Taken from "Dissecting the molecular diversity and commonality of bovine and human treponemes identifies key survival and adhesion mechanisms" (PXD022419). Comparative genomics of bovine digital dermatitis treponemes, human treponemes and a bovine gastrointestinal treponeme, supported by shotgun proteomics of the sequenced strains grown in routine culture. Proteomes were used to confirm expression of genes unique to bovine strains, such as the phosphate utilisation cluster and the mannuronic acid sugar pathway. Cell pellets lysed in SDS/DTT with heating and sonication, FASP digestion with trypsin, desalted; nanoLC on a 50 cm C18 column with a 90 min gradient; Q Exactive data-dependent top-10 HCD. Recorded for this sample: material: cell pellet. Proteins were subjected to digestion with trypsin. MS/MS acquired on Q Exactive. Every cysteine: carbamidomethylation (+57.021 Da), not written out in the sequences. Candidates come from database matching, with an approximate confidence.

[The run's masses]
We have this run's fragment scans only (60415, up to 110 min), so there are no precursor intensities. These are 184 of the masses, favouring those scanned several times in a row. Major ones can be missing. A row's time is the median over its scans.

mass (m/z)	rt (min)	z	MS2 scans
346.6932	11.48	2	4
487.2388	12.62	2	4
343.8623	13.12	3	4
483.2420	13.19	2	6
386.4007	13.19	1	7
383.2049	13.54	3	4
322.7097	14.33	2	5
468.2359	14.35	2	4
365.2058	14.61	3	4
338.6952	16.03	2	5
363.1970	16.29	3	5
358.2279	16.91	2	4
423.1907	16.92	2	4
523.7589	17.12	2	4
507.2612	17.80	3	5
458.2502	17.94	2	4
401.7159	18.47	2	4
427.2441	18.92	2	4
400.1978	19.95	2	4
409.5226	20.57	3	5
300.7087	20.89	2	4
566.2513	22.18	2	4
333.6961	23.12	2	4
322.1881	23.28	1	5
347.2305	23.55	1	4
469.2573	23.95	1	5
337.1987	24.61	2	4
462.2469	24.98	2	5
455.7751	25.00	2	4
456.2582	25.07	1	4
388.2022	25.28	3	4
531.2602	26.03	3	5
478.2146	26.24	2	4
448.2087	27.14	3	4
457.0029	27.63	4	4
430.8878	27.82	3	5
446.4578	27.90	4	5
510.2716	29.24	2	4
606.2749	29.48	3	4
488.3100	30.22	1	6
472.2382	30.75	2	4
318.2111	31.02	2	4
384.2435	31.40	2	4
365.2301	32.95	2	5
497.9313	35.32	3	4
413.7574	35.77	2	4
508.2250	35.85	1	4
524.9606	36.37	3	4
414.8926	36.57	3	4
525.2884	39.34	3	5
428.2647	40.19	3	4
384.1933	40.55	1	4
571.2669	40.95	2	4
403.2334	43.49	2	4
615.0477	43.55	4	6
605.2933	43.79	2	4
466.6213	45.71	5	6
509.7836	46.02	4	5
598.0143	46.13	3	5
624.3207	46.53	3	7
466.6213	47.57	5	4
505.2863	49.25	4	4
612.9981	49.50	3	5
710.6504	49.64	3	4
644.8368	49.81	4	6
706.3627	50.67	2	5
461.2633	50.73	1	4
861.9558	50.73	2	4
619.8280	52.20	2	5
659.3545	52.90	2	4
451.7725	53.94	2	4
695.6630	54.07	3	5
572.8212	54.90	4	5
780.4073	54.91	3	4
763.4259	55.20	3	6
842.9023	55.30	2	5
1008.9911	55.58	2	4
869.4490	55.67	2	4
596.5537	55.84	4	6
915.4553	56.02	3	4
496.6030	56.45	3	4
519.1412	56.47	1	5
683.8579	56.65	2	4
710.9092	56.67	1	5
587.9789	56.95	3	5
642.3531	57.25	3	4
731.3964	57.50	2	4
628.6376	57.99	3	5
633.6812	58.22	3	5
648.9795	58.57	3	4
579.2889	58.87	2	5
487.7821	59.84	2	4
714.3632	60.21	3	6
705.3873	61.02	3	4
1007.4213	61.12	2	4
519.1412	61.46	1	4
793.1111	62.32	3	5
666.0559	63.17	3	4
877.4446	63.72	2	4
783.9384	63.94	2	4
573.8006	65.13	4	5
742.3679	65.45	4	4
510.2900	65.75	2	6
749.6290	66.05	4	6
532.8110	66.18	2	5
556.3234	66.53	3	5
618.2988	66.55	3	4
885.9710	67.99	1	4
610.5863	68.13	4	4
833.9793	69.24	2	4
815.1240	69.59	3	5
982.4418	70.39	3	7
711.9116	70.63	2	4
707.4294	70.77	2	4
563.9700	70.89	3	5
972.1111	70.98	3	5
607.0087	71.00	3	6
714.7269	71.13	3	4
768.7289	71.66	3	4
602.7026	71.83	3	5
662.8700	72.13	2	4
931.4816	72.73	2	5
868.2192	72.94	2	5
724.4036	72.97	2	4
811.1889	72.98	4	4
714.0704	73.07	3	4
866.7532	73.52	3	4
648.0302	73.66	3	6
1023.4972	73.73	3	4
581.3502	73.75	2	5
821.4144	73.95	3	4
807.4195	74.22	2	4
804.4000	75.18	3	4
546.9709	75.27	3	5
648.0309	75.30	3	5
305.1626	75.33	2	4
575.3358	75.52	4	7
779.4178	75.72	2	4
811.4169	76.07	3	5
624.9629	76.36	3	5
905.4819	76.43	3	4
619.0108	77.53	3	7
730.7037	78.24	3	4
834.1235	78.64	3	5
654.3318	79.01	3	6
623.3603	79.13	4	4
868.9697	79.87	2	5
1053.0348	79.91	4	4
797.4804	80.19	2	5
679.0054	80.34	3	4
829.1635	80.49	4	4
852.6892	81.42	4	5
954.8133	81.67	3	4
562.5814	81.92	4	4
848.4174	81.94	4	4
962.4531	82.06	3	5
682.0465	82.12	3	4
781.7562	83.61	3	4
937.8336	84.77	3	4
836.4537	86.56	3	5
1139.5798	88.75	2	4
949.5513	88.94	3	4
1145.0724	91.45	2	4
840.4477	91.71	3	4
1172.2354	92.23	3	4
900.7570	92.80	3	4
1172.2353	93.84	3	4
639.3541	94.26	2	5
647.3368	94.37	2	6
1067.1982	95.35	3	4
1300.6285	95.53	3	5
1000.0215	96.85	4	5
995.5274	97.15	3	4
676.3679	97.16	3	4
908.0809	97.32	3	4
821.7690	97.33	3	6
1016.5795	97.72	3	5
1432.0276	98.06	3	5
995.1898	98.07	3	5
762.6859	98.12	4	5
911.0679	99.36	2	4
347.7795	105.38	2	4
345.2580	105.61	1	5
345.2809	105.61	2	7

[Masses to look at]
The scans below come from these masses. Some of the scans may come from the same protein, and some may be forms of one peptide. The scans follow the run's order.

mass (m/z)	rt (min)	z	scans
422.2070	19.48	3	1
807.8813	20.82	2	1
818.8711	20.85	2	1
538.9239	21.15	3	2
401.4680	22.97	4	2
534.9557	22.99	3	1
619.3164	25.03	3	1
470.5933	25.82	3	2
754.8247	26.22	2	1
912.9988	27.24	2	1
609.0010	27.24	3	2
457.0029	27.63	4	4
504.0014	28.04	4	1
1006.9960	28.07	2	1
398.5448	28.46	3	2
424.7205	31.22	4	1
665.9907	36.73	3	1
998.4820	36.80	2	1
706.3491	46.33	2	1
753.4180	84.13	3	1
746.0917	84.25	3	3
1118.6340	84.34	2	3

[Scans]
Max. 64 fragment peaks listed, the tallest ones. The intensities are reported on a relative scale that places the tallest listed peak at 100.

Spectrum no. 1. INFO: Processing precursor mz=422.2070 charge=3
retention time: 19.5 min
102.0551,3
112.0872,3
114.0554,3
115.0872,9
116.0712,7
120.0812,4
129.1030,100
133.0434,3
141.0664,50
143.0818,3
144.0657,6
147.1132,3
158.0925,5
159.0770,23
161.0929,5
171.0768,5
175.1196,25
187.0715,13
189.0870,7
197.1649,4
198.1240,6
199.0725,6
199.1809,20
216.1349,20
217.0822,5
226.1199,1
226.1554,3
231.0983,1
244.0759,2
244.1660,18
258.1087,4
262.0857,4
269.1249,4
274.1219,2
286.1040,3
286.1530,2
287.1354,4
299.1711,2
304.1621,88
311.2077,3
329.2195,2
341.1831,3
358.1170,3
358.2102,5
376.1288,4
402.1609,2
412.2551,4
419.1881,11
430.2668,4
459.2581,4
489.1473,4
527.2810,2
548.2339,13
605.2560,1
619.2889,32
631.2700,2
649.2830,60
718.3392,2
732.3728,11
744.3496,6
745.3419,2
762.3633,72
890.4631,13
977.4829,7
Explained peaks: 175.1196 y1+ +R, 304.1621 y2+ +E, 419.1881 y3+ +D, 548.2339 y4+ +E, 649.2830 y5+ +T, 762.3633 y6+ +L, 890.4631 y7+ +K, 977.4829 y8+ +S, 187.0715 b2+ +AD, 158.0925 y1-NH3+, 286.1530 y2-H2O+, 287.1354 y2-NH3+, 402.1609 y3-NH3+, 631.2700 y5-H2O+, 744.3496 y6-H2O+, 745.3419 y6-NH3+, 159.0770 a2+, 161.0929 int(TS-CO), 171.0768 int(TS-H2O), 189.0870 int(TS), 198.1240 int(SK-H2O), 199.0725 int(DT-H2O), 216.1349 int(SK), 217.0822 int(DT), 231.0983 int(TE), 311.2077 int(SKL-H2O), 329.2195 int(SKL), 430.2668 int(TSKL), 102.0551 imm(E), 112.0872 imm(R-NH3)
Suggested sequence: ADTSKLTEDER, 0.99

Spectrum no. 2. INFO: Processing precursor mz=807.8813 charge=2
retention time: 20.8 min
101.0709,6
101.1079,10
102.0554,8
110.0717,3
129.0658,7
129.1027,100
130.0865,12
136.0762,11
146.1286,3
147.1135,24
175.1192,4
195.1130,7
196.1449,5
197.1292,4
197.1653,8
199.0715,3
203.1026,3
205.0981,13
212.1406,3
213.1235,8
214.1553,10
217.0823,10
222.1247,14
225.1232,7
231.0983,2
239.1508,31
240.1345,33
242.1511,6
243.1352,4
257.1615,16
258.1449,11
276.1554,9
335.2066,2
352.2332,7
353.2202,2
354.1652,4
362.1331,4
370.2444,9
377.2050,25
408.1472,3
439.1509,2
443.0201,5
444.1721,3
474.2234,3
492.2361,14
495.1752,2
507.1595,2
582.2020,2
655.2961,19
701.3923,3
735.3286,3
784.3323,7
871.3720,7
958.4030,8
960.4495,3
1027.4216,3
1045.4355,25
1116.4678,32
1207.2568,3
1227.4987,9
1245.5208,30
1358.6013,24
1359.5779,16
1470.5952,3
Explained peaks: 147.1135 y1+ +K, 276.1554 y2+ +E, 377.2050 y3+ +T, 492.2361 y4+ +D, 655.2961 y5+ +Y, 784.3323 y6+ +E, 871.3720 y7+ +S, 958.4030 y8+ +S, 1045.4355 y9+ +S, 1116.4678 y10+ +A, 1245.5208 y11+ +E, 1358.6013 y12+ +I, 257.1615 b2+ +KQ, 370.2444 b3+ +I, 129.1027 y1-H2O+, 130.0865 y1-NH3+, 258.1449 y2-H2O+, 474.2234 y4-H2O+, 1027.4216 y9-H2O+, 1227.4987 y11-H2O+, 735.3286 y13-NH3++, 239.1508 b2-H2O+, 240.1345 b2-NH3+, 352.2332 b3-H2O+, 353.2202 b3-NH3+, 101.1079 a1+, 199.0715 int(SE-H2O), 203.1026 int(TE-CO), 214.1553 int(QI-CO), 217.0823 int(SE), 225.1232 int(IE-H2O), 231.0983 int(TE), 242.1511 int(QI), 243.1352 int(IE), 495.1752 int(SEYD), 101.0709 imm(Q), 102.0554 imm(E), 136.0762 imm(Y)
Suggested sequence: KQIEASSSEYDTEK, 0.99

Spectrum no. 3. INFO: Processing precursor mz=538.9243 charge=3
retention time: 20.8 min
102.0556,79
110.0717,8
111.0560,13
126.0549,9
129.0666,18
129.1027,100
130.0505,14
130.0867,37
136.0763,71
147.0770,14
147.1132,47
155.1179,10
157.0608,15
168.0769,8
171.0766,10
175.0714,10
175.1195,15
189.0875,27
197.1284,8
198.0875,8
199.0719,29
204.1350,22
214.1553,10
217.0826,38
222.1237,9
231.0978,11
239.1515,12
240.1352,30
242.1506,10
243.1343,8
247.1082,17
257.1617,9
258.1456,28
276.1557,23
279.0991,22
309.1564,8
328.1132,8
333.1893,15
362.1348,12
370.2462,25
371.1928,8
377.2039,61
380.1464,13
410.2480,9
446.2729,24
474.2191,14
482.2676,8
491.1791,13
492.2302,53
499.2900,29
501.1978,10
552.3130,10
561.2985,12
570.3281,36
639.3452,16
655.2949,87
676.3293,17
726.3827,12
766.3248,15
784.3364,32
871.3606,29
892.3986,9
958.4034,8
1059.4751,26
Same neutral mass as scan 2, at another charge and at about the same time. Recurring here: scan 2's b3+, y1+, y2+, y3+, y4+, y5+, y6+ and y8+.
Explained peaks: 147.1132 y1+ +K, 276.1557 y2+ +E, 377.2039 y3+ +T, 492.2302 y4+ +D, 655.2949 y5+ +Y, 784.3364 y6+ +E, 958.4034 y8+ +SS, 257.1617 b2+ +KQ, 370.2462 b3+ +I, 499.2900 b4+ +E, 570.3281 b5+ +A, 129.1027 y1-H2O+, 130.0867 y1-NH3+, 258.1456 y2-H2O+, 474.2191 y4-H2O+, 766.3248 y6-H2O+, 239.1515 b2-H2O+, 240.1352 b2-NH3+, 552.3130 b5-H2O+, 639.3452 b6-H2O+, 726.3827 b7-H2O+, 147.0770 int(SS-CO), 157.0608 int(SS-H2O), 175.0714 int(SS), 189.0875 int(SE-CO), 199.0719 int(SE-H2O), 214.1553 int(QI-CO), 217.0826 int(SE), 231.0978 int(TE), 242.1506 int(QI), 243.1343 int(IE), 279.0991 int(YD), 362.1348 int(SEY-H2O), 371.1928 int(QIE), 380.1464 int(SEY), 102.0556 imm(E), 136.0763 imm(Y)
Suggested sequence: KQIEASSSEYDTEK, 0.99
Looks chimeric with: QGSEDDLSAR, charge 2, m/z 539.25; its peaks: 175.1195 y1+, 333.1893 y3+, 446.2729 y4+, 561.2985 y5+, 676.3293 y6+, 892.3986 y8+

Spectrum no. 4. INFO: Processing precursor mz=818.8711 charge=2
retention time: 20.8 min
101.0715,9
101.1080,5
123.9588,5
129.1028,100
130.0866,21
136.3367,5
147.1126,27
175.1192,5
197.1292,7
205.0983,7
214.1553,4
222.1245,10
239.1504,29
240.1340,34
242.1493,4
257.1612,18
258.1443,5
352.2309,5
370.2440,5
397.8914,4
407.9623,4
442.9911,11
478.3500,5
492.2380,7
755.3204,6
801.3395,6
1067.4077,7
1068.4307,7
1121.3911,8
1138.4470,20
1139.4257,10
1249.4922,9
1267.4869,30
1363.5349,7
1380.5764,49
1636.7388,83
Explained peaks: 147.1126 y1+ +K, 492.2380 y4+ +DTE, 1067.4077 y9+, 1138.4470 y10+ +A, 1267.4869 y11+ +E, 1380.5764 y12+ +I, 257.1612 b2+ +KQ, 370.2440 b3+ +I, 129.1028 y1-H2O+, 130.0866 y1-NH3+, 258.1443 y2-H2O+, 1249.4922 y11-H2O+, 1363.5349 y12-NH3+, 239.1504 b2-H2O+, 240.1340 b2-NH3+, 352.2309 b3-H2O+, 101.1080 a1+, 1636.7388 parent+, 214.1553 int(QI-CO), 242.1493 int(QI), 101.0715 imm(Q)
Suggested sequence: KQIEASSSEYDTEK with a sodium ion in place of a proton (+21.982 Da); the site is not settled, 0.40

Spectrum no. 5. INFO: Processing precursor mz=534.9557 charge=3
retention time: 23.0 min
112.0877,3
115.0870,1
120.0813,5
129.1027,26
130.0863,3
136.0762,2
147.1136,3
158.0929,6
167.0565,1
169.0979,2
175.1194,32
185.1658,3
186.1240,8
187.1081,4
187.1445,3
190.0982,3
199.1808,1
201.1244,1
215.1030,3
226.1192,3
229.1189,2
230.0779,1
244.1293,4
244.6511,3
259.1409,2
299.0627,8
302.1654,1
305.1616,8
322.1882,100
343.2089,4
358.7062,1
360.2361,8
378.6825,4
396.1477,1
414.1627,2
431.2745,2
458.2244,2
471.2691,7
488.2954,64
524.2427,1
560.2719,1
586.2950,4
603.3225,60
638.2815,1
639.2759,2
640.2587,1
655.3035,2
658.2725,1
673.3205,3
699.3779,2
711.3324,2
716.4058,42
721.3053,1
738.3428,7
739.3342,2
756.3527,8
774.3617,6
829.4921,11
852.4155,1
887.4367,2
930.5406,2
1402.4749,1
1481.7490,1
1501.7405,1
Explained peaks: 175.1194 y1+ +R, 360.2361 y3+ +GK, 431.2745 y4+ +A, 488.2954 y5+ +G, 244.6511 y5++, 603.3225 y6+ +D, 302.1654 y6++, 716.4058 y7+ +I, 358.7062 y7++, 829.4921 y8+ +I, 930.5406 y9+ +T, 215.1030 b2+ +VD, 458.2244 b4+ +KD, 673.3205 b6+ +NT, 774.3617 b7+ +T, 158.0929 y1-NH3+, 343.2089 y3-NH3+, 471.2691 y5-NH3+, 586.2950 y6-NH3+, 699.3779 y7-NH3+, 655.3035 b6-H2O+, 756.3527 b7-H2O+, 378.6825 b7-H2O++, 187.1081 a2+, 186.1240 int(GK), 201.1244 int(ID-CO), 229.1189 int(ID), 230.0779 int(DN), 244.1293 int(DK), 112.0877 imm(R-NH3)
Suggested sequence: VDKDNTTIIDGAGKR, 0.99

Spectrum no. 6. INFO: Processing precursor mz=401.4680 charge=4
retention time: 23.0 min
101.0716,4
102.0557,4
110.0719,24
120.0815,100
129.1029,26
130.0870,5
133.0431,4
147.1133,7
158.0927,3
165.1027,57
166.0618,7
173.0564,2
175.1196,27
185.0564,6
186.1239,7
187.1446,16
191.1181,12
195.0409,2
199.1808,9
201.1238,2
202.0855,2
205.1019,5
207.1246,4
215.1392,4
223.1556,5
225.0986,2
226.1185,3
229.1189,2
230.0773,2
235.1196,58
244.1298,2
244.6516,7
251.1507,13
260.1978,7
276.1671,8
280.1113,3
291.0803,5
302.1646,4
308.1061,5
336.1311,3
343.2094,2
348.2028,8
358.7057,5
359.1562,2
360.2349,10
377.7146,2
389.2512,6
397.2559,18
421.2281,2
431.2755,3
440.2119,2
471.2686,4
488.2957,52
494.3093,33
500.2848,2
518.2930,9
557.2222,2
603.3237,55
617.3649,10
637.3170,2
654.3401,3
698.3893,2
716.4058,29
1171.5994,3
Same neutral mass as scan 5, at another charge and at about the same time. The peaks in common include scan 5's y3+, y4+, y5+, y5++, y6+, y6++, y7+ and y7++.
Explained peaks: 175.1196 y1+ +R, 360.2349 y3+ +GK, 431.2755 y4+ +A, 488.2957 y5+ +G, 244.6516 y5++, 603.3237 y6+ +D, 302.1646 y6++, 716.4058 y7+ +I, 358.7057 y7++, 158.0927 y1-NH3+, 343.2094 y3-NH3+, 471.2686 y5-NH3+, 698.3893 y7-H2O+, 440.2119 b4-H2O+, 359.1562 int(DKD)
Suggested sequence: VDKDNTTIIDGAGKR, 0.90

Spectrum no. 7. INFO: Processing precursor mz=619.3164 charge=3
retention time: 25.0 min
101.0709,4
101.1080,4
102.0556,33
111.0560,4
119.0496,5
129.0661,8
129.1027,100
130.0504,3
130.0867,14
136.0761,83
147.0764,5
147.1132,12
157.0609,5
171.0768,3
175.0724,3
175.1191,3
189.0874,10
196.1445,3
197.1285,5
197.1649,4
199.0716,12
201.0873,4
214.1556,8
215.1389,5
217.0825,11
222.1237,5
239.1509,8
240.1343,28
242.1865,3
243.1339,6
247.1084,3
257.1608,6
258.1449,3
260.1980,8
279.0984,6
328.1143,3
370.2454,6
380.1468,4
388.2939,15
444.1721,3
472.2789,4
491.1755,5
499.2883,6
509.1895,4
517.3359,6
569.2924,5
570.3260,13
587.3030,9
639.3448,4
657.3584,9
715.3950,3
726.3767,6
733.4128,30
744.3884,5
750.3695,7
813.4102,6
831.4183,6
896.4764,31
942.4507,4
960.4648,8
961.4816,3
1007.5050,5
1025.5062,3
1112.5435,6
Relative to scan 3, this peptide measures about 241.18 Da heavier. Shared peaks include that scan's b2+, b3+, b4+, b5+ and y1+. Moved by the same mass: scan 3's y2+ to 517.3359 (y4+ here), y4+ to 733.4128 (y6+ here), y5+ to 896.4764 (y7+ here), y6+ to 1025.5062 (y8+ here).
Explained peaks: 147.1132 y1+ +K, 260.1980 y2+ +L, 388.2939 y3+ +K, 517.3359 y4+ +E, 733.4128 y6+ +DT, 896.4764 y7+ +Y, 1025.5062 y8+ +E, 1112.5435 y9+ +S, 257.1608 b2+ +KQ, 370.2454 b3+ +I, 499.2883 b4+ +E, 570.3260 b5+ +A, 657.3584 b6+ +S, 744.3884 b7+ +S, 831.4183 b8+ +S, 960.4648 b9+ +E, 129.1027 y1-H2O+, 130.0867 y1-NH3+, 242.1865 y2-H2O+, 715.3950 y6-H2O+, 1007.5050 y8-H2O+, 239.1509 b2-H2O+, 240.1343 b2-NH3+, 639.3448 b6-H2O+, 726.3767 b7-H2O+, 813.4102 b8-H2O+, 942.4507 b9-H2O+, 101.1080 a1+, 147.0764 int(SS-CO), 157.0609 int(SS-H2O), 175.0724 int(SS), 189.0874 int(SE-CO), 199.0716 int(SE-H2O), 201.0873 int(EA), 215.1389 int(IE-CO), 217.0825 int(SE), 243.1339 int(IE), 258.1449 int(EK), 279.0984 int(YD), 380.1468 int(SEY), 472.2789 int(TEKL), 509.1895 int(EYDT), 101.0709 imm(Q), 102.0556 imm(E), 136.0761 imm(Y)
Suggested sequence: KQIEASSSEYDTEKLK, 0.99

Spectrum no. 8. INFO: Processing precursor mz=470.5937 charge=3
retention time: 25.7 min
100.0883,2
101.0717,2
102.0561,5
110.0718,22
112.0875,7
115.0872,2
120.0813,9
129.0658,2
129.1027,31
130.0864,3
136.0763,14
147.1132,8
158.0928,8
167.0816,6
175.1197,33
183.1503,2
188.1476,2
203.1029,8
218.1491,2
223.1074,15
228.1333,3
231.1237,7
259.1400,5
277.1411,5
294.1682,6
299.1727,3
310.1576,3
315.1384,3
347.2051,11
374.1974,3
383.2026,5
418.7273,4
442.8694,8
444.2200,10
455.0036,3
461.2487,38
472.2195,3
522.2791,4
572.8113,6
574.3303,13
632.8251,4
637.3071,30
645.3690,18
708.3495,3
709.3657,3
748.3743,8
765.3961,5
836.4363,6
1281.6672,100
Explained peaks: 175.1197 y1+ +R, 347.2051 y3+ +AT, 461.2487 y4+ +N, 231.1237 y4++, 574.3303 y5+ +L, 645.3690 y6+ +A, 572.8113 y10++, 1281.6672 y11+ +H, 765.3961 b6+, 383.2026 b6++, 836.4363 b7+ +A, 418.7273 b7++, 158.0928 y1-NH3+, 259.1400 y2-NH3+, 444.2200 y4-NH3+, 632.8251 y11-NH3++, 748.3743 b6-NH3+, 374.1974 b6-H2O++, 228.1333 int(LN), 294.1682 int(HR), 299.1727 int(ALN), 522.2791 int(HRVE), 102.0561 imm(E), 110.0718 imm(H), 112.0875 imm(R-NH3)
Suggested sequence: KHRVEDALNATR, 0.99

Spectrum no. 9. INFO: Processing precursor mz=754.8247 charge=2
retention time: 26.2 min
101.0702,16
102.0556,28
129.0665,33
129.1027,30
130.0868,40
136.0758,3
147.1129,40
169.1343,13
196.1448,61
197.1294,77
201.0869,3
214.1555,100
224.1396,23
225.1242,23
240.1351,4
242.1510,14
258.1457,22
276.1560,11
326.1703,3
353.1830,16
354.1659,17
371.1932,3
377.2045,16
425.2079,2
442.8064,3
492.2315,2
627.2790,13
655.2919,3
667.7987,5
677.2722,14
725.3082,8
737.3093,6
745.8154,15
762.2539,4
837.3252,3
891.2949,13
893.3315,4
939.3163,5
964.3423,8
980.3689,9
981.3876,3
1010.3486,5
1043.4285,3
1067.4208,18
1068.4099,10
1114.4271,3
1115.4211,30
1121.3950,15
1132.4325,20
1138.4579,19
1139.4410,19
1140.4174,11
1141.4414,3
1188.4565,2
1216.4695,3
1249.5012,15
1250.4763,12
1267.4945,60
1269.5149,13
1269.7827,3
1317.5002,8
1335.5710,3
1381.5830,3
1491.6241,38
Explained peaks: nothing assigned
Suggested sequence: no confident match

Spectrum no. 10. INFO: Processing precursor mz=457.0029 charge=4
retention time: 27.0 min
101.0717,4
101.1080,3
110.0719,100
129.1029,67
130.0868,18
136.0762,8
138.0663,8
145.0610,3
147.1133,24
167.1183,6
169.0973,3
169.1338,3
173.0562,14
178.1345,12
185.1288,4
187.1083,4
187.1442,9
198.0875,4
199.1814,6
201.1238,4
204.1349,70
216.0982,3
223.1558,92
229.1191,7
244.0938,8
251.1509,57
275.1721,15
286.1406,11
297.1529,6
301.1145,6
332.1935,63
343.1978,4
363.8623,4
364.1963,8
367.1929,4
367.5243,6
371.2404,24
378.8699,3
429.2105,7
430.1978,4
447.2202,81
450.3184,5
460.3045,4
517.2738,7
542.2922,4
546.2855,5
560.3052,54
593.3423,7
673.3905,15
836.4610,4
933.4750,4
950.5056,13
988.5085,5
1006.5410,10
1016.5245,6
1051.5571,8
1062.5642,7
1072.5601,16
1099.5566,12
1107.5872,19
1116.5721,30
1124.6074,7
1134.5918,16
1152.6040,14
Explained peaks: 147.1133 y1+ +K, 204.1349 y2+ +G, 275.1721 y3+ +A, 332.1935 y4+ +G, 447.2202 y5+ +D, 560.3052 y6+ +I, 673.3905 y7+ +I, 251.1509 b2+ +HI, 593.3423 b5+ +KVD, 836.4610 b7+ +KD, 950.5056 b8+ +N, 1051.5571 b9+ +T, 1152.6040 b10+ +T, 129.1029 y1-H2O+, 130.0868 y1-NH3+, 187.1083 y2-NH3+, 429.2105 y5-H2O+, 430.1978 y5-NH3+, 542.2922 y6-H2O+, 460.3045 b4-H2O+, 933.4750 b8-NH3+, 517.2738 b9-H2O++, 1134.5918 b10-H2O+, 223.1558 a2+, 1124.6074 a10+, 145.0610 int(DG-CO), 173.0562 int(DG), 198.0875 int(NT-H2O), 201.1238 int(ID-CO), 216.0982 int(NT), 229.1191 int(ID), 244.0938 int(DGA), 286.1406 int(IDG), 301.1145 int(DGAG), 343.1978 int(KVD), 101.1080 imm(K), 110.0719 imm(H)
Suggested sequence: HIKVDKDNTTIIDGAGK, 0.99

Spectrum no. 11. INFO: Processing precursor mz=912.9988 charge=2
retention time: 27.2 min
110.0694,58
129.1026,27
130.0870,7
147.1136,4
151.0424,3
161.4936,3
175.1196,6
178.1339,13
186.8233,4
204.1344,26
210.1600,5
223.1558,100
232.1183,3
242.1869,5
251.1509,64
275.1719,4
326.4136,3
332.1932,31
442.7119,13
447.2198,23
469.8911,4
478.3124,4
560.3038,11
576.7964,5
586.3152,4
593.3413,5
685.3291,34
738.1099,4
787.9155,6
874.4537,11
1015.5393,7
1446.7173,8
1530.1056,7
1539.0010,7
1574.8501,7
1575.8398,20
Same neutral mass as scan 10, in a different charge state and at about the same time. The peaks in common include scan 10's b2+, b5+, y1+, y2+, y3+, y4+, y5+ and y6+.
Explained peaks: 147.1136 y1+ +K, 204.1344 y2+ +G, 275.1719 y3+ +A, 332.1932 y4+ +G, 447.2198 y5+ +D, 560.3038 y6+ +I, 1574.8501 y15+, 787.9155 y15++, 251.1509 b2+ +HI, 478.3124 b4+ +KV, 593.3413 b5+ +D, 576.7964 b10++, 129.1026 y1-H2O+, 130.0870 y1-NH3+, 223.1558 a2+, 242.1869 int(IK), 110.0694 imm(H)
Suggested sequence: HIKVDKDNTTIIDGAGK, 0.99

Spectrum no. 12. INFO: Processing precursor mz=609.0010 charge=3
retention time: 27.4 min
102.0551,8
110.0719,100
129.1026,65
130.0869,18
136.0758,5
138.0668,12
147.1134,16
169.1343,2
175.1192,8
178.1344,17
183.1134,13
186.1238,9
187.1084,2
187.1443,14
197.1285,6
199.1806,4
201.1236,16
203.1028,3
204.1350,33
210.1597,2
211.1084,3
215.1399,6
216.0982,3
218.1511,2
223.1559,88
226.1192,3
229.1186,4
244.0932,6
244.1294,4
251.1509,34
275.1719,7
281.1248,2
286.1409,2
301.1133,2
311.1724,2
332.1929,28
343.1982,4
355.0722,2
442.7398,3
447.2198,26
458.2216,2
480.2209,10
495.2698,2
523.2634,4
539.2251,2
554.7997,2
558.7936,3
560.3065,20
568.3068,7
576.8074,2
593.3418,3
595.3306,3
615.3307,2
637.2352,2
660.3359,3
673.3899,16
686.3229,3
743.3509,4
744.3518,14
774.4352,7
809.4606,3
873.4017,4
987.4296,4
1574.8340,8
The same neutral mass as scan 10, in a different charge state and at about the same time. The peaks in common include scan 10's b5+, y1+, y2+, y3+, y4+, y5+, y6+ and y7+.
Explained peaks: 147.1134 y1+ +K, 204.1350 y2+ +G, 275.1719 y3+ +A, 332.1929 y4+ +G, 447.2198 y5+ +D, 560.3065 y6+ +I, 673.3899 y7+ +I, 774.4352 y8+ +T, 495.2698 y10++ +NT, 1574.8340 y15+, 251.1509 b2+ +HI, 593.3418 b5+ +KVD, 576.8074 b10++, 129.1026 y1-H2O+, 130.0869 y1-NH3+, 186.1238 y2-H2O+, 187.1084 y2-NH3+, 223.1559 a2+, 187.1443 int(TI-CO), 197.1285 int(TI-H2O), 201.1236 int(ID-CO), 203.1028 int(TT), 215.1399 int(TI), 216.0982 int(NT), 229.1186 int(ID), 244.0932 int(DGA), 244.1294 int(DK), 286.1409 int(IDG), 301.1133 int(DGAG), 343.1982 int(KVD), 110.0719 imm(H)
Suggested sequence: HIKVDKDNTTIIDGAGK, 0.99

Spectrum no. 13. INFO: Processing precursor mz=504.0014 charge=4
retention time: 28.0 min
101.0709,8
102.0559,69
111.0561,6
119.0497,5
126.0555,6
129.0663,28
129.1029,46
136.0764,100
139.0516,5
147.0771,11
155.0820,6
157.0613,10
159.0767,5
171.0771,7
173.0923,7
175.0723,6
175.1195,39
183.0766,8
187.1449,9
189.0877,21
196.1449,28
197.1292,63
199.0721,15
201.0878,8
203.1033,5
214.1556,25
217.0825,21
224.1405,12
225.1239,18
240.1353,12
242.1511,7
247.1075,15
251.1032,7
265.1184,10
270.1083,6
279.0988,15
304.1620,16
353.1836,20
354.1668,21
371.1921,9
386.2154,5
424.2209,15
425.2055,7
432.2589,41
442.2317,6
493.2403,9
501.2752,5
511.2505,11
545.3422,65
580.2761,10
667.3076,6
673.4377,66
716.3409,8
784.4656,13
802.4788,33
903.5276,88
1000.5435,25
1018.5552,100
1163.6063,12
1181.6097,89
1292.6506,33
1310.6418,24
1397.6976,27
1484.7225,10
Explained peaks: 175.1195 y1+ +R, 304.1620 y2+ +E, 432.2589 y3+ +K, 545.3422 y4+ +L, 673.4377 y5+ +K, 802.4788 y6+ +E, 903.5276 y7+ +T, 1018.5552 y8+ +D, 1181.6097 y9+ +Y, 1310.6418 y10+ +E, 1397.6976 y11+ +S, 1484.7225 y12+ +S, 242.1511 b2+ +QI, 371.1921 b3+ +E, 442.2317 b4+ +A, 784.4656 y6-H2O+, 1000.5435 y8-H2O+, 501.2752 y8-NH3++, 1163.6063 y9-H2O+, 1292.6506 y10-H2O+, 224.1405 b2-H2O+, 225.1239 b2-NH3+, 353.1836 b3-H2O+, 354.1668 b3-NH3+, 424.2209 b4-H2O+, 425.2055 b4-NH3+, 511.2505 b5-H2O+, 101.0709 a1+, 214.1556 a2+, 147.0771 int(SS-CO), 157.0613 int(SS-H2O), 159.0767 int(AS), 173.0923 int(EA-CO), 175.0723 int(SS), 183.0766 int(EA-H2O), 189.0877 int(SE-CO), 199.0721 int(SE-H2O), 201.0878 int(EA), 217.0825 int(SE), 251.1032 int(YD-CO), 279.0988 int(YD), 102.0559 imm(E), 136.0764 imm(Y)
Suggested sequence: QIEASSSEYDTEKLKER, 0.99

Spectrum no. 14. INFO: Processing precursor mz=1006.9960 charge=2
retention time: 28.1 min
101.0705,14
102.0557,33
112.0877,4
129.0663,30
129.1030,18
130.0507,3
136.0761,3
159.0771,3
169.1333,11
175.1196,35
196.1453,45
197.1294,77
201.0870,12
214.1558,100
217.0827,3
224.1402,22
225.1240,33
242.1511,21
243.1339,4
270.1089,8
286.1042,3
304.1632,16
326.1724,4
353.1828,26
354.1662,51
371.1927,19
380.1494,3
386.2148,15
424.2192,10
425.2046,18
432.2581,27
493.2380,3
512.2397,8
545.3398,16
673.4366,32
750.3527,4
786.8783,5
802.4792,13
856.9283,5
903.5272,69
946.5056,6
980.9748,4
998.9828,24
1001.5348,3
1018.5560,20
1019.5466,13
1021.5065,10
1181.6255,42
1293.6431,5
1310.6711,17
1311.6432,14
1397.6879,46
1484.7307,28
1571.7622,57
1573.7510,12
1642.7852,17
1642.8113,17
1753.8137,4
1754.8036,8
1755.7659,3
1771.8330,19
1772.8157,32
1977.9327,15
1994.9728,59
The same neutral mass as scan 13, in a different charge state and at about the same time. Shared peaks include that scan's y4+, y5+, y6+, y7+, y8+, y9+, y11+ and y12+.
Explained peaks: 175.1196 y1+ +R, 304.1632 y2+ +E, 432.2581 y3+ +K, 545.3398 y4+ +L, 673.4366 y5+ +K, 802.4792 y6+ +E, 903.5272 y7+ +T, 1018.5560 y8+ +D, 1181.6255 y9+ +Y, 1310.6711 y10+ +E, 1397.6879 y11+ +S, 1484.7307 y12+ +S, 1571.7622 y13+ +S, 1642.7852 y14+ +A, 1771.8330 y15+ +E, 242.1511 b2+ +QI, 371.1927 b3+ +E, 1001.5348 y8-NH3+, 1293.6431 y10-NH3+, 1753.8137 y15-H2O+, 1754.8036 y15-NH3+, 224.1402 b2-H2O+, 225.1240 b2-NH3+, 353.1828 b3-H2O+, 354.1662 b3-NH3+, 424.2192 b4-H2O+, 425.2046 b4-NH3+, 512.2397 b5-NH3+, 101.0705 a1+, 214.1558 a2+, 159.0771 int(AS), 201.0870 int(EA), 217.0827 int(SE), 243.1339 int(IE), 380.1494 int(SEY), 102.0557 imm(E), 112.0877 imm(R-NH3), 136.0761 imm(Y)
Suggested sequence: QIEASSSEYDTEKLKER, 0.99

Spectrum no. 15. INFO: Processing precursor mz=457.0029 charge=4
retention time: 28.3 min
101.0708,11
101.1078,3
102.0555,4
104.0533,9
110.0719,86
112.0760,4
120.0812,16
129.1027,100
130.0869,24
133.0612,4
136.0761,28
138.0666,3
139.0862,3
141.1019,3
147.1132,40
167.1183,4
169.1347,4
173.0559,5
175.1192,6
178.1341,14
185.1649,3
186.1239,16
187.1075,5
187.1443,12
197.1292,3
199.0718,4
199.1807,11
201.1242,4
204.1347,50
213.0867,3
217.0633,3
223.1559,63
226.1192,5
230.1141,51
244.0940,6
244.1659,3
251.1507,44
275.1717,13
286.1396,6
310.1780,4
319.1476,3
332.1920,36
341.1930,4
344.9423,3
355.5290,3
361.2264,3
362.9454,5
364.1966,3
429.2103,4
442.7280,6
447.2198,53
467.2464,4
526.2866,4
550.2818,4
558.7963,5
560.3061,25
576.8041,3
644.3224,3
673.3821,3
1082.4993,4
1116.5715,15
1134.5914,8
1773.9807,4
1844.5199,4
The same precursor as scan 10. Recurring here: scan 10's b2+, y1+, y2+, y3+, y4+, y5+, y6+ and y7+.
Explained peaks: 147.1132 y1+ +K, 204.1347 y2+ +G, 275.1717 y3+ +A, 332.1920 y4+ +G, 447.2198 y5+ +D, 560.3061 y6+ +I, 673.3821 y7+ +I, 251.1507 b2+ +HI, 361.2264 b6++, 526.2866 b9++ +DNT, 576.8041 b10++ +T, 129.1027 y1-H2O+, 130.0869 y1-NH3+, 186.1239 y2-H2O+, 187.1075 y2-NH3+, 429.2103 y5-H2O+, 467.2464 b8-NH3++, 1134.5914 b10-H2O+, 223.1559 a2+, 173.0559 int(DG), 244.0940 int(DGA), 286.1396 int(IDG), 101.1078 imm(K), 110.0719 imm(H)
Suggested sequence: HIKVDKDNTTIIDGAGK, 0.99

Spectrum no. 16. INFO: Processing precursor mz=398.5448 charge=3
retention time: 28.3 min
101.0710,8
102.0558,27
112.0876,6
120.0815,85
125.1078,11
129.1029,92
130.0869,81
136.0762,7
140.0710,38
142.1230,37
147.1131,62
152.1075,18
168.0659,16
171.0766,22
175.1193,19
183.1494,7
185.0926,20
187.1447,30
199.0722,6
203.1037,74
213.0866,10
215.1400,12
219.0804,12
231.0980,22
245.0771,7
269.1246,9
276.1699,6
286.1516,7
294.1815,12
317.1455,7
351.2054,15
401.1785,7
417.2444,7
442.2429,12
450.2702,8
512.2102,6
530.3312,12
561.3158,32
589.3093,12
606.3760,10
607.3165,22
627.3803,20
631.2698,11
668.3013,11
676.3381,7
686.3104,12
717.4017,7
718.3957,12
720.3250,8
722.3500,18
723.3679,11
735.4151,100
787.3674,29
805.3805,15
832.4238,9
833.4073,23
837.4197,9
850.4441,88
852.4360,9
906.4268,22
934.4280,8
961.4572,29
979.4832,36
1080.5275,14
Explained peaks: 147.1131 y1+ +K, 294.1815 y2+ +F, 351.2054 y3+ +G, 450.2702 y4+ +V, 606.3760 y5+ +R, 735.4151 y6+ +E, 850.4441 y7+ +D, 979.4832 y8+ +E, 1080.5275 y9+ +T, 215.1400 b2+ +LT, 129.1029 y1-H2O+, 130.0869 y1-NH3+, 276.1699 y2-H2O+, 717.4017 y6-H2O+, 718.3957 y6-NH3+, 832.4238 y7-H2O+, 833.4073 y7-NH3+, 961.4572 y8-H2O+, 187.1447 a2+, 203.1037 int(TE-CO), 213.0866 int(TE-H2O), 231.0980 int(TE), 245.0771 int(ED), 286.1516 int(ER), 401.1785 int(DER), 442.2429 int(ERVG), 102.0558 imm(E), 112.0876 imm(R-NH3), 120.0815 imm(F)
Suggested sequence: LTEDERVGFK, 0.99

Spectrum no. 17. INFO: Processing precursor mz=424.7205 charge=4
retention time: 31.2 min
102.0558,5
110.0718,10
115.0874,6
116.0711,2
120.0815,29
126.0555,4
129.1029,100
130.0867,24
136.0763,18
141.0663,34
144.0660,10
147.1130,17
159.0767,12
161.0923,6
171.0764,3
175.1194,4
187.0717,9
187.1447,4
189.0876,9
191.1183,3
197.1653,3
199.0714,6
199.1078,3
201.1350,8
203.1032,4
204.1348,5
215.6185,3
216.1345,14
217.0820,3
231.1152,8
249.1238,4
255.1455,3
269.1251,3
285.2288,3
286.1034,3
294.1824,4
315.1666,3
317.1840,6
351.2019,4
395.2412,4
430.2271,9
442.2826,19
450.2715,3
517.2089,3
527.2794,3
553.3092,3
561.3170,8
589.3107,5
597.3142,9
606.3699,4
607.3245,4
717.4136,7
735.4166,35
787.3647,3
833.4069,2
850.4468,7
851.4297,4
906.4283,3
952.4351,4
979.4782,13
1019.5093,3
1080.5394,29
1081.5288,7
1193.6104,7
Compared with scan 1, the neutral mass is about 431.25 Da heavier. Shared peaks include scan 1's b2+. Moved by the same mass: scan 1's y1+ to 606.3699 (y5+ here), y2+ to 735.4166 (y6+ here), y3+ to 850.4468 (y7+ here), y4+ to 979.4782 (y8+ here), y5+ to 1080.5394 (y9+ here).
Explained peaks: 147.1130 y1+ +K, 294.1824 y2+ +F, 351.2019 y3+ +G, 450.2715 y4+ +V, 606.3699 y5+ +R, 735.4166 y6+ +E, 850.4468 y7+ +D, 979.4782 y8+ +E, 1080.5394 y9+ +T, 1193.6104 y10+ +L, 597.3142 y10++, 187.0717 b2+ +AD, 129.1029 y1-H2O+, 130.0867 y1-NH3+, 717.4136 y6-H2O+, 833.4069 y7-NH3+, 159.0767 a2+, 317.1840 int(TSK), 102.0558 imm(E), 120.0815 imm(F)
Suggested sequence: ADTSKLTEDERVGFK, 0.99

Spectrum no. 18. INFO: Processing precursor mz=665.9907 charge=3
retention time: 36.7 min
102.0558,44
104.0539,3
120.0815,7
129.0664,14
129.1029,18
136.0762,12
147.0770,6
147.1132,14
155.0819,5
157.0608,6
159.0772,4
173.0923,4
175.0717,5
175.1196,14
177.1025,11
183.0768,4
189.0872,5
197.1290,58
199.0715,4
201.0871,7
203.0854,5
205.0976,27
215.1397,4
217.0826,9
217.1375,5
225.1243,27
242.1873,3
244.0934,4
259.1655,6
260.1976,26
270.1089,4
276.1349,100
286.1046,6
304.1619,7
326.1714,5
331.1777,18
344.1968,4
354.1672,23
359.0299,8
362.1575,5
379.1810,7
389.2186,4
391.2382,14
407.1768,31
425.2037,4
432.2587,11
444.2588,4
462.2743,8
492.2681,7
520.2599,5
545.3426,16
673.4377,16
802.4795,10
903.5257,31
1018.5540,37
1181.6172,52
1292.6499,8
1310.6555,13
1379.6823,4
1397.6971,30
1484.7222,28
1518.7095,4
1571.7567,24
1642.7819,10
Compared with scan 13, this peptide measures about 17.03 Da lighter. The peaks in common include that scan's y5+, y6+, y7+, y8+, y9+, y10+, y11+ and y12+. Shifted by that mass: that scan's b2+ to 225.1243, b3+ to 354.1672, b4+ to 425.2037.
Explained peaks: 175.1196 y1+ +R, 304.1619 y2+ +E, 432.2587 y3+ +K, 545.3426 y4+ +L, 673.4377 y5+ +K, 802.4795 y6+ +E, 903.5257 y7+ +T, 1018.5540 y8+ +D, 1181.6172 y9+ +Y, 1310.6555 y10+ +E, 1397.6971 y11+ +S, 1484.7222 y12+ +S, 1571.7567 y13+ +S, 1642.7819 y14+ +A, 225.1243 b2+ +[Gln->pyro-Glu]-QI, 354.1672 b3+ +E, 425.2037 b4+ +A, 1292.6499 y10-H2O+, 1379.6823 y11-H2O+, 197.1290 a2+, 326.1714 a3+, 147.0770 int(SS-CO), 157.0608 int(SS-H2O), 159.0772 int(AS), 173.0923 int(EA-CO), 175.0717 int(SS), 183.0768 int(EA-H2O), 189.0872 int(SE-CO), 199.0715 int(SE-H2O), 201.0871 int(EA), 217.0826 int(SE), 242.1873 int(KL), 102.0558 imm(E), 136.0762 imm(Y)
Suggested sequence: [Gln->pyro-Glu]-QIEASSSEYDTEKLKER, 0.99

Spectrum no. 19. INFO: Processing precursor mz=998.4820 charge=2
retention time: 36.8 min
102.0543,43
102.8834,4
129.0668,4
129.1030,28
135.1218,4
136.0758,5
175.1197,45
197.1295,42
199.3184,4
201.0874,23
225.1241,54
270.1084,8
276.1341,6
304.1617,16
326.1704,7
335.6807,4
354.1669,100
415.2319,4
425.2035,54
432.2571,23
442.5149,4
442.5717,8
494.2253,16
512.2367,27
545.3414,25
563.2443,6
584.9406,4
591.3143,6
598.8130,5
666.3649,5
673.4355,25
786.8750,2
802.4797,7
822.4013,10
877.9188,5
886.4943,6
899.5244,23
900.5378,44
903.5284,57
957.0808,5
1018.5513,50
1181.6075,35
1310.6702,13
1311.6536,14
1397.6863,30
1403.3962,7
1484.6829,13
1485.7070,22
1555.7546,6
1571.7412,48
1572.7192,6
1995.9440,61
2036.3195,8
Same neutral mass as scan 18, at another charge and at about the same time. Shared peaks include that scan's y5+, y6+, y7+, y8+, y9+, y10+, y11+ and y13+.
Explained peaks: 175.1197 y1+ +R, 304.1617 y2+ +E, 432.2571 y3+ +K, 545.3414 y4+ +L, 673.4355 y5+ +K, 802.4797 y6+ +E, 903.5284 y7+ +T, 1018.5513 y8+ +D, 1181.6075 y9+ +Y, 591.3143 y9++, 1310.6702 y10+ +E, 1397.6863 y11+ +S, 1571.7412 y13+ +SS, 225.1241 b2+ +[Gln->pyro-Glu]-QI, 354.1669 b3+ +E, 425.2035 b4+ +A, 512.2367 b5+ +S, 415.2319 y3-NH3+, 886.4943 y7-NH3+, 494.2253 b5-H2O+, 197.1295 a2+, 326.1704 a3+, 1995.9440 parent+, 201.0874 int(EA), 102.0543 imm(E), 136.0758 imm(Y)
Suggested sequence: [Gln->pyro-Glu]-QIEASSSEYDTEKLKER, 0.99

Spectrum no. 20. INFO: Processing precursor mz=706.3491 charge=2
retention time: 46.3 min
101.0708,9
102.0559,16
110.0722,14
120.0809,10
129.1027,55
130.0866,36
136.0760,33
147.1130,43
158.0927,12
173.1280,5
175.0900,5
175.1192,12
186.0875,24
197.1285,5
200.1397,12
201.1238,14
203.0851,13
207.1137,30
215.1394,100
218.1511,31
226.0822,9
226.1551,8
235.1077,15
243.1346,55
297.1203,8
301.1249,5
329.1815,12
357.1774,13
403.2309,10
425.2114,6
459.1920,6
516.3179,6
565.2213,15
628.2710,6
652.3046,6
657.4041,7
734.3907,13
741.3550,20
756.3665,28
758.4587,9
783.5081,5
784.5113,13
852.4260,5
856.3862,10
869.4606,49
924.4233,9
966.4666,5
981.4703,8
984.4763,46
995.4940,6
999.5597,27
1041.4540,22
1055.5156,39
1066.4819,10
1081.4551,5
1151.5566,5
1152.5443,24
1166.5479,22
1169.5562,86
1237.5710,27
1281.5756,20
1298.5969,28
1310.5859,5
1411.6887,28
Explained peaks: 147.1130 y1+ +K, 218.1511 y2+ +A, 403.2309 y4+ +GQ, 516.3179 y5+ +L, 734.3907 y7+ +SM, 984.4763 y9+ +D[Cation:Na]I, 1055.5156 y10+ +A, 1169.5562 y11+ +N, 1298.5969 y12+ +E, 243.1346 b2+ +LE, 357.1774 b3+ +N, 565.2213 b5+ +AD[Cation:Na], 1066.4819 b10+, 129.1027 y1-H2O+, 130.0866 y1-NH3+, 200.1397 y2-H2O+, 201.1238 y2-NH3+, 966.4666 y9-H2O+, 1151.5566 y11-H2O+, 1152.5443 y11-NH3+, 1281.5756 y12-NH3+, 215.1394 a2+, 329.1815 a3+, 1411.6887 parent+, 158.0927 int(NA-CO), 186.0875 int(NA), 101.0708 imm(Q), 102.0559 imm(E)
Suggested sequence: LENADISMLGQAK and a sodium ion in place of a proton (+21.982 Da), position not fixed by the fragments, 0.90

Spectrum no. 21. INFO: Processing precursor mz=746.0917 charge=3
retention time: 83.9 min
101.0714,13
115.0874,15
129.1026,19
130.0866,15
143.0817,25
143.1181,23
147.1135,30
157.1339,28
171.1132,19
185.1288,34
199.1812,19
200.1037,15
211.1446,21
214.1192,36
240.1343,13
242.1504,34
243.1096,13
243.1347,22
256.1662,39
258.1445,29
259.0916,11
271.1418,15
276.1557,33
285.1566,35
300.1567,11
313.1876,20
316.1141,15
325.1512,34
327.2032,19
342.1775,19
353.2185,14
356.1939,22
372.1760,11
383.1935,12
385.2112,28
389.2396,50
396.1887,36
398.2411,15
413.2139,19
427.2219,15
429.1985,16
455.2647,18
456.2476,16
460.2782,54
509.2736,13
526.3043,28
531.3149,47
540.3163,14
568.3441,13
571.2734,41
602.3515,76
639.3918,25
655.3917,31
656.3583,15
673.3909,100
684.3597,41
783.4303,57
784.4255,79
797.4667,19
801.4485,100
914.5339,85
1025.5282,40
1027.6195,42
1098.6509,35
Explained peaks: 147.1135 y1+ +K, 276.1557 y2+ +E, 389.2396 y3+ +L, 460.2782 y4+ +A, 531.3149 y5+ +A, 602.3515 y6+ +A, 673.3909 y7+ +A, 801.4485 y8+ +Q, 914.5339 y9+ +I, 1027.6195 y10+ +L, 1098.6509 y11+ +A, 143.0817 b2+ +AA, 256.1662 b3+ +I, 385.2112 b4+ +E, 571.2734 b6+ +EG, 684.3597 b7+ +I, 783.4303 b8+ +V, 1025.5282 b12+, 129.1026 y1-H2O+, 130.0866 y1-NH3+, 258.1445 y2-H2O+, 656.3583 y7-NH3+, 784.4255 y8-NH3+, 115.0874 a2+, 143.1181 int(GI-CO), 157.1339 int(AI-CO), 171.1132 int(GI), 185.1288 int(AI), 200.1037 int(QA), 214.1192 int(AAA), 242.1504 int(IQ), 243.1096 int(AGGG), 243.1347 int(IE), 259.0916 int(EE), 271.1418 int(QAA), 285.1566 int(VAGG), 300.1567 int(EGI), 313.1876 int(IQA), 316.1141 int(EEG), 327.2032 int(AAAL), 342.1775 int(QAAA), 372.1760 int(IEE), 429.1985 int(IEEG), 101.0714 imm(Q)
Suggested sequence: AAIEEGIVAGGGLALIQAAAALEK, 0.99

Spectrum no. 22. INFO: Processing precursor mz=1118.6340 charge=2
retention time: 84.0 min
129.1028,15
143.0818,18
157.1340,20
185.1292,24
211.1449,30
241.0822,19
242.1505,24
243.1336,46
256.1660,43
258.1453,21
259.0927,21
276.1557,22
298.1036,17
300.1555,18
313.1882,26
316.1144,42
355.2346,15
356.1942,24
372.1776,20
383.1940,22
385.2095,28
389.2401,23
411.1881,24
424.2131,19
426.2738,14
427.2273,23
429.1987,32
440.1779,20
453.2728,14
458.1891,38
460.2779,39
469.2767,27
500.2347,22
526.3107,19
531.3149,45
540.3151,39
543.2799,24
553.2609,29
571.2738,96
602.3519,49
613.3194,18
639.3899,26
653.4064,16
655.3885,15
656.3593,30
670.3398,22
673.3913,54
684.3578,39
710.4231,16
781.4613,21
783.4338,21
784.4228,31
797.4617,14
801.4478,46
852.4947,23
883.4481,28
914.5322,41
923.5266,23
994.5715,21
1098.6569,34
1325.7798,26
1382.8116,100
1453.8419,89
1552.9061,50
Same neutral mass as scan 21, at another charge and at about the same time. The peaks in common include scan 21's y3+, y4+, y5+, y6+, y7+, y8+, y9+ and y11+.
Explained peaks: 276.1557 y2+ +EK, 389.2401 y3+ +L, 460.2779 y4+ +A, 531.3149 y5+ +A, 602.3519 y6+ +A, 673.3913 y7+ +A, 801.4478 y8+ +Q, 914.5322 y9+ +I, 1098.6569 y11+ +AL, 1325.7798 y14+ +GGL, 1382.8116 y15+ +G, 1453.8419 y16+ +A, 1552.9061 y17+ +V, 143.0818 b2+ +AA, 256.1660 b3+ +I, 385.2095 b4+ +E, 571.2738 b6+ +EG, 684.3578 b7+ +I, 783.4338 b8+ +V, 129.1028 y1-H2O+, 258.1453 y2-H2O+, 656.3593 y7-NH3+, 784.4228 y8-NH3+, 553.2609 b6-H2O+, 543.2799 a6+, 157.1340 int(AI-CO), 185.1292 int(AI), 241.0822 int(EE-H2O), 242.1505 int(IQ), 243.1336 int(IE), 259.0927 int(EE), 298.1036 int(EEG-H2O), 300.1555 int(EGI), 313.1882 int(IQA), 316.1144 int(EEG), 355.2346 int(LIQ), 372.1776 int(IEE), 426.2738 int(ALIQ), 429.1987 int(IEEG)
Suggested sequence: AAIEEGIVAGGGLALIQAAAALEK, 0.99

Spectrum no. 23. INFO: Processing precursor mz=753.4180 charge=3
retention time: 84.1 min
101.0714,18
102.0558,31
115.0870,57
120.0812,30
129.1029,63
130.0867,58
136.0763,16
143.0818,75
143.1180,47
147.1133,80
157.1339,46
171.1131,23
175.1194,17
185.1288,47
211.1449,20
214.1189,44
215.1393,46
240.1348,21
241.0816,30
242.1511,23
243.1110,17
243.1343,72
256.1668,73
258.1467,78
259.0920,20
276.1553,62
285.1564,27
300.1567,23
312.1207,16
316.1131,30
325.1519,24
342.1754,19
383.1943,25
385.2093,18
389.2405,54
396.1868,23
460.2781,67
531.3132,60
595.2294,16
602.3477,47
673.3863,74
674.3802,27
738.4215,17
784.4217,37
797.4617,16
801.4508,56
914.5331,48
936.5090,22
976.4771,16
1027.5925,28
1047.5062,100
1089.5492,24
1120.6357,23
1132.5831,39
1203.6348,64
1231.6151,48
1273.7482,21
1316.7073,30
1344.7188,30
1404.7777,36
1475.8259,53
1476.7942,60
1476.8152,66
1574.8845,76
Explained peaks: nothing assigned
Suggested sequence: unknown

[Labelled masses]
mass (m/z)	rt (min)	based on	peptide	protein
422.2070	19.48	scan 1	ADTSKLTEDER	groL
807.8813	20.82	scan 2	KQIEASSSEYDTEK	groL
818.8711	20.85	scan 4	KQIEASSSEYDTEK with a sodium ion in place of a proton (+21.982 Da) (unlocalised) (only a guess)	groL, if the peptide is right
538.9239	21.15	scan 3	KQIEASSSEYDTEK	groL
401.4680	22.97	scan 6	VDKDNTTIIDGAGKR	groL
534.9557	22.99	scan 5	VDKDNTTIIDGAGKR	groL
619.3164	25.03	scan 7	KQIEASSSEYDTEKLK	groL
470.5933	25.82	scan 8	KHRVEDALNATR	groL
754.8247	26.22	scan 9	no label	-
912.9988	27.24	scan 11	HIKVDKDNTTIIDGAGK	groL
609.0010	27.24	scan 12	HIKVDKDNTTIIDGAGK	groL
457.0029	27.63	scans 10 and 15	HIKVDKDNTTIIDGAGK	groL
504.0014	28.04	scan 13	QIEASSSEYDTEKLKER	groL
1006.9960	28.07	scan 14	QIEASSSEYDTEKLKER	groL
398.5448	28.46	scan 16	LTEDERVGFK	groL
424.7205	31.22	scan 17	ADTSKLTEDERVGFK	groL
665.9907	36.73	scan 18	[Gln->pyro-Glu]-QIEASSSEYDTEKLKER	groL
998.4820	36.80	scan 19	[Gln->pyro-Glu]-QIEASSSEYDTEKLKER	groL
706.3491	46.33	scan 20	LENADISMLGQAK, carrying a sodium ion in place of a proton (+21.982 Da) at an undetermined site	groL
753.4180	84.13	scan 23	no label	-
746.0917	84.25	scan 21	AAIEEGIVAGGGLALIQAAAALEK	groL
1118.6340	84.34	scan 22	AAIEEGIVAGGGLALIQAAAALEK	groL

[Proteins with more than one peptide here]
- Scans 1, 2, 3, 5, 6, 7, 8, 10, 11, 12, 13, 14, 15, 16, 17, 18, 19, 20, 21 and 22: 11 peptides of Chaperonin GroEL (groL, A0A0B7GQ81, Treponema phagedenis). These scans cover residues 308-338, 350-367 and 392-442 of its 544 residues. Scan 4 may belong here too.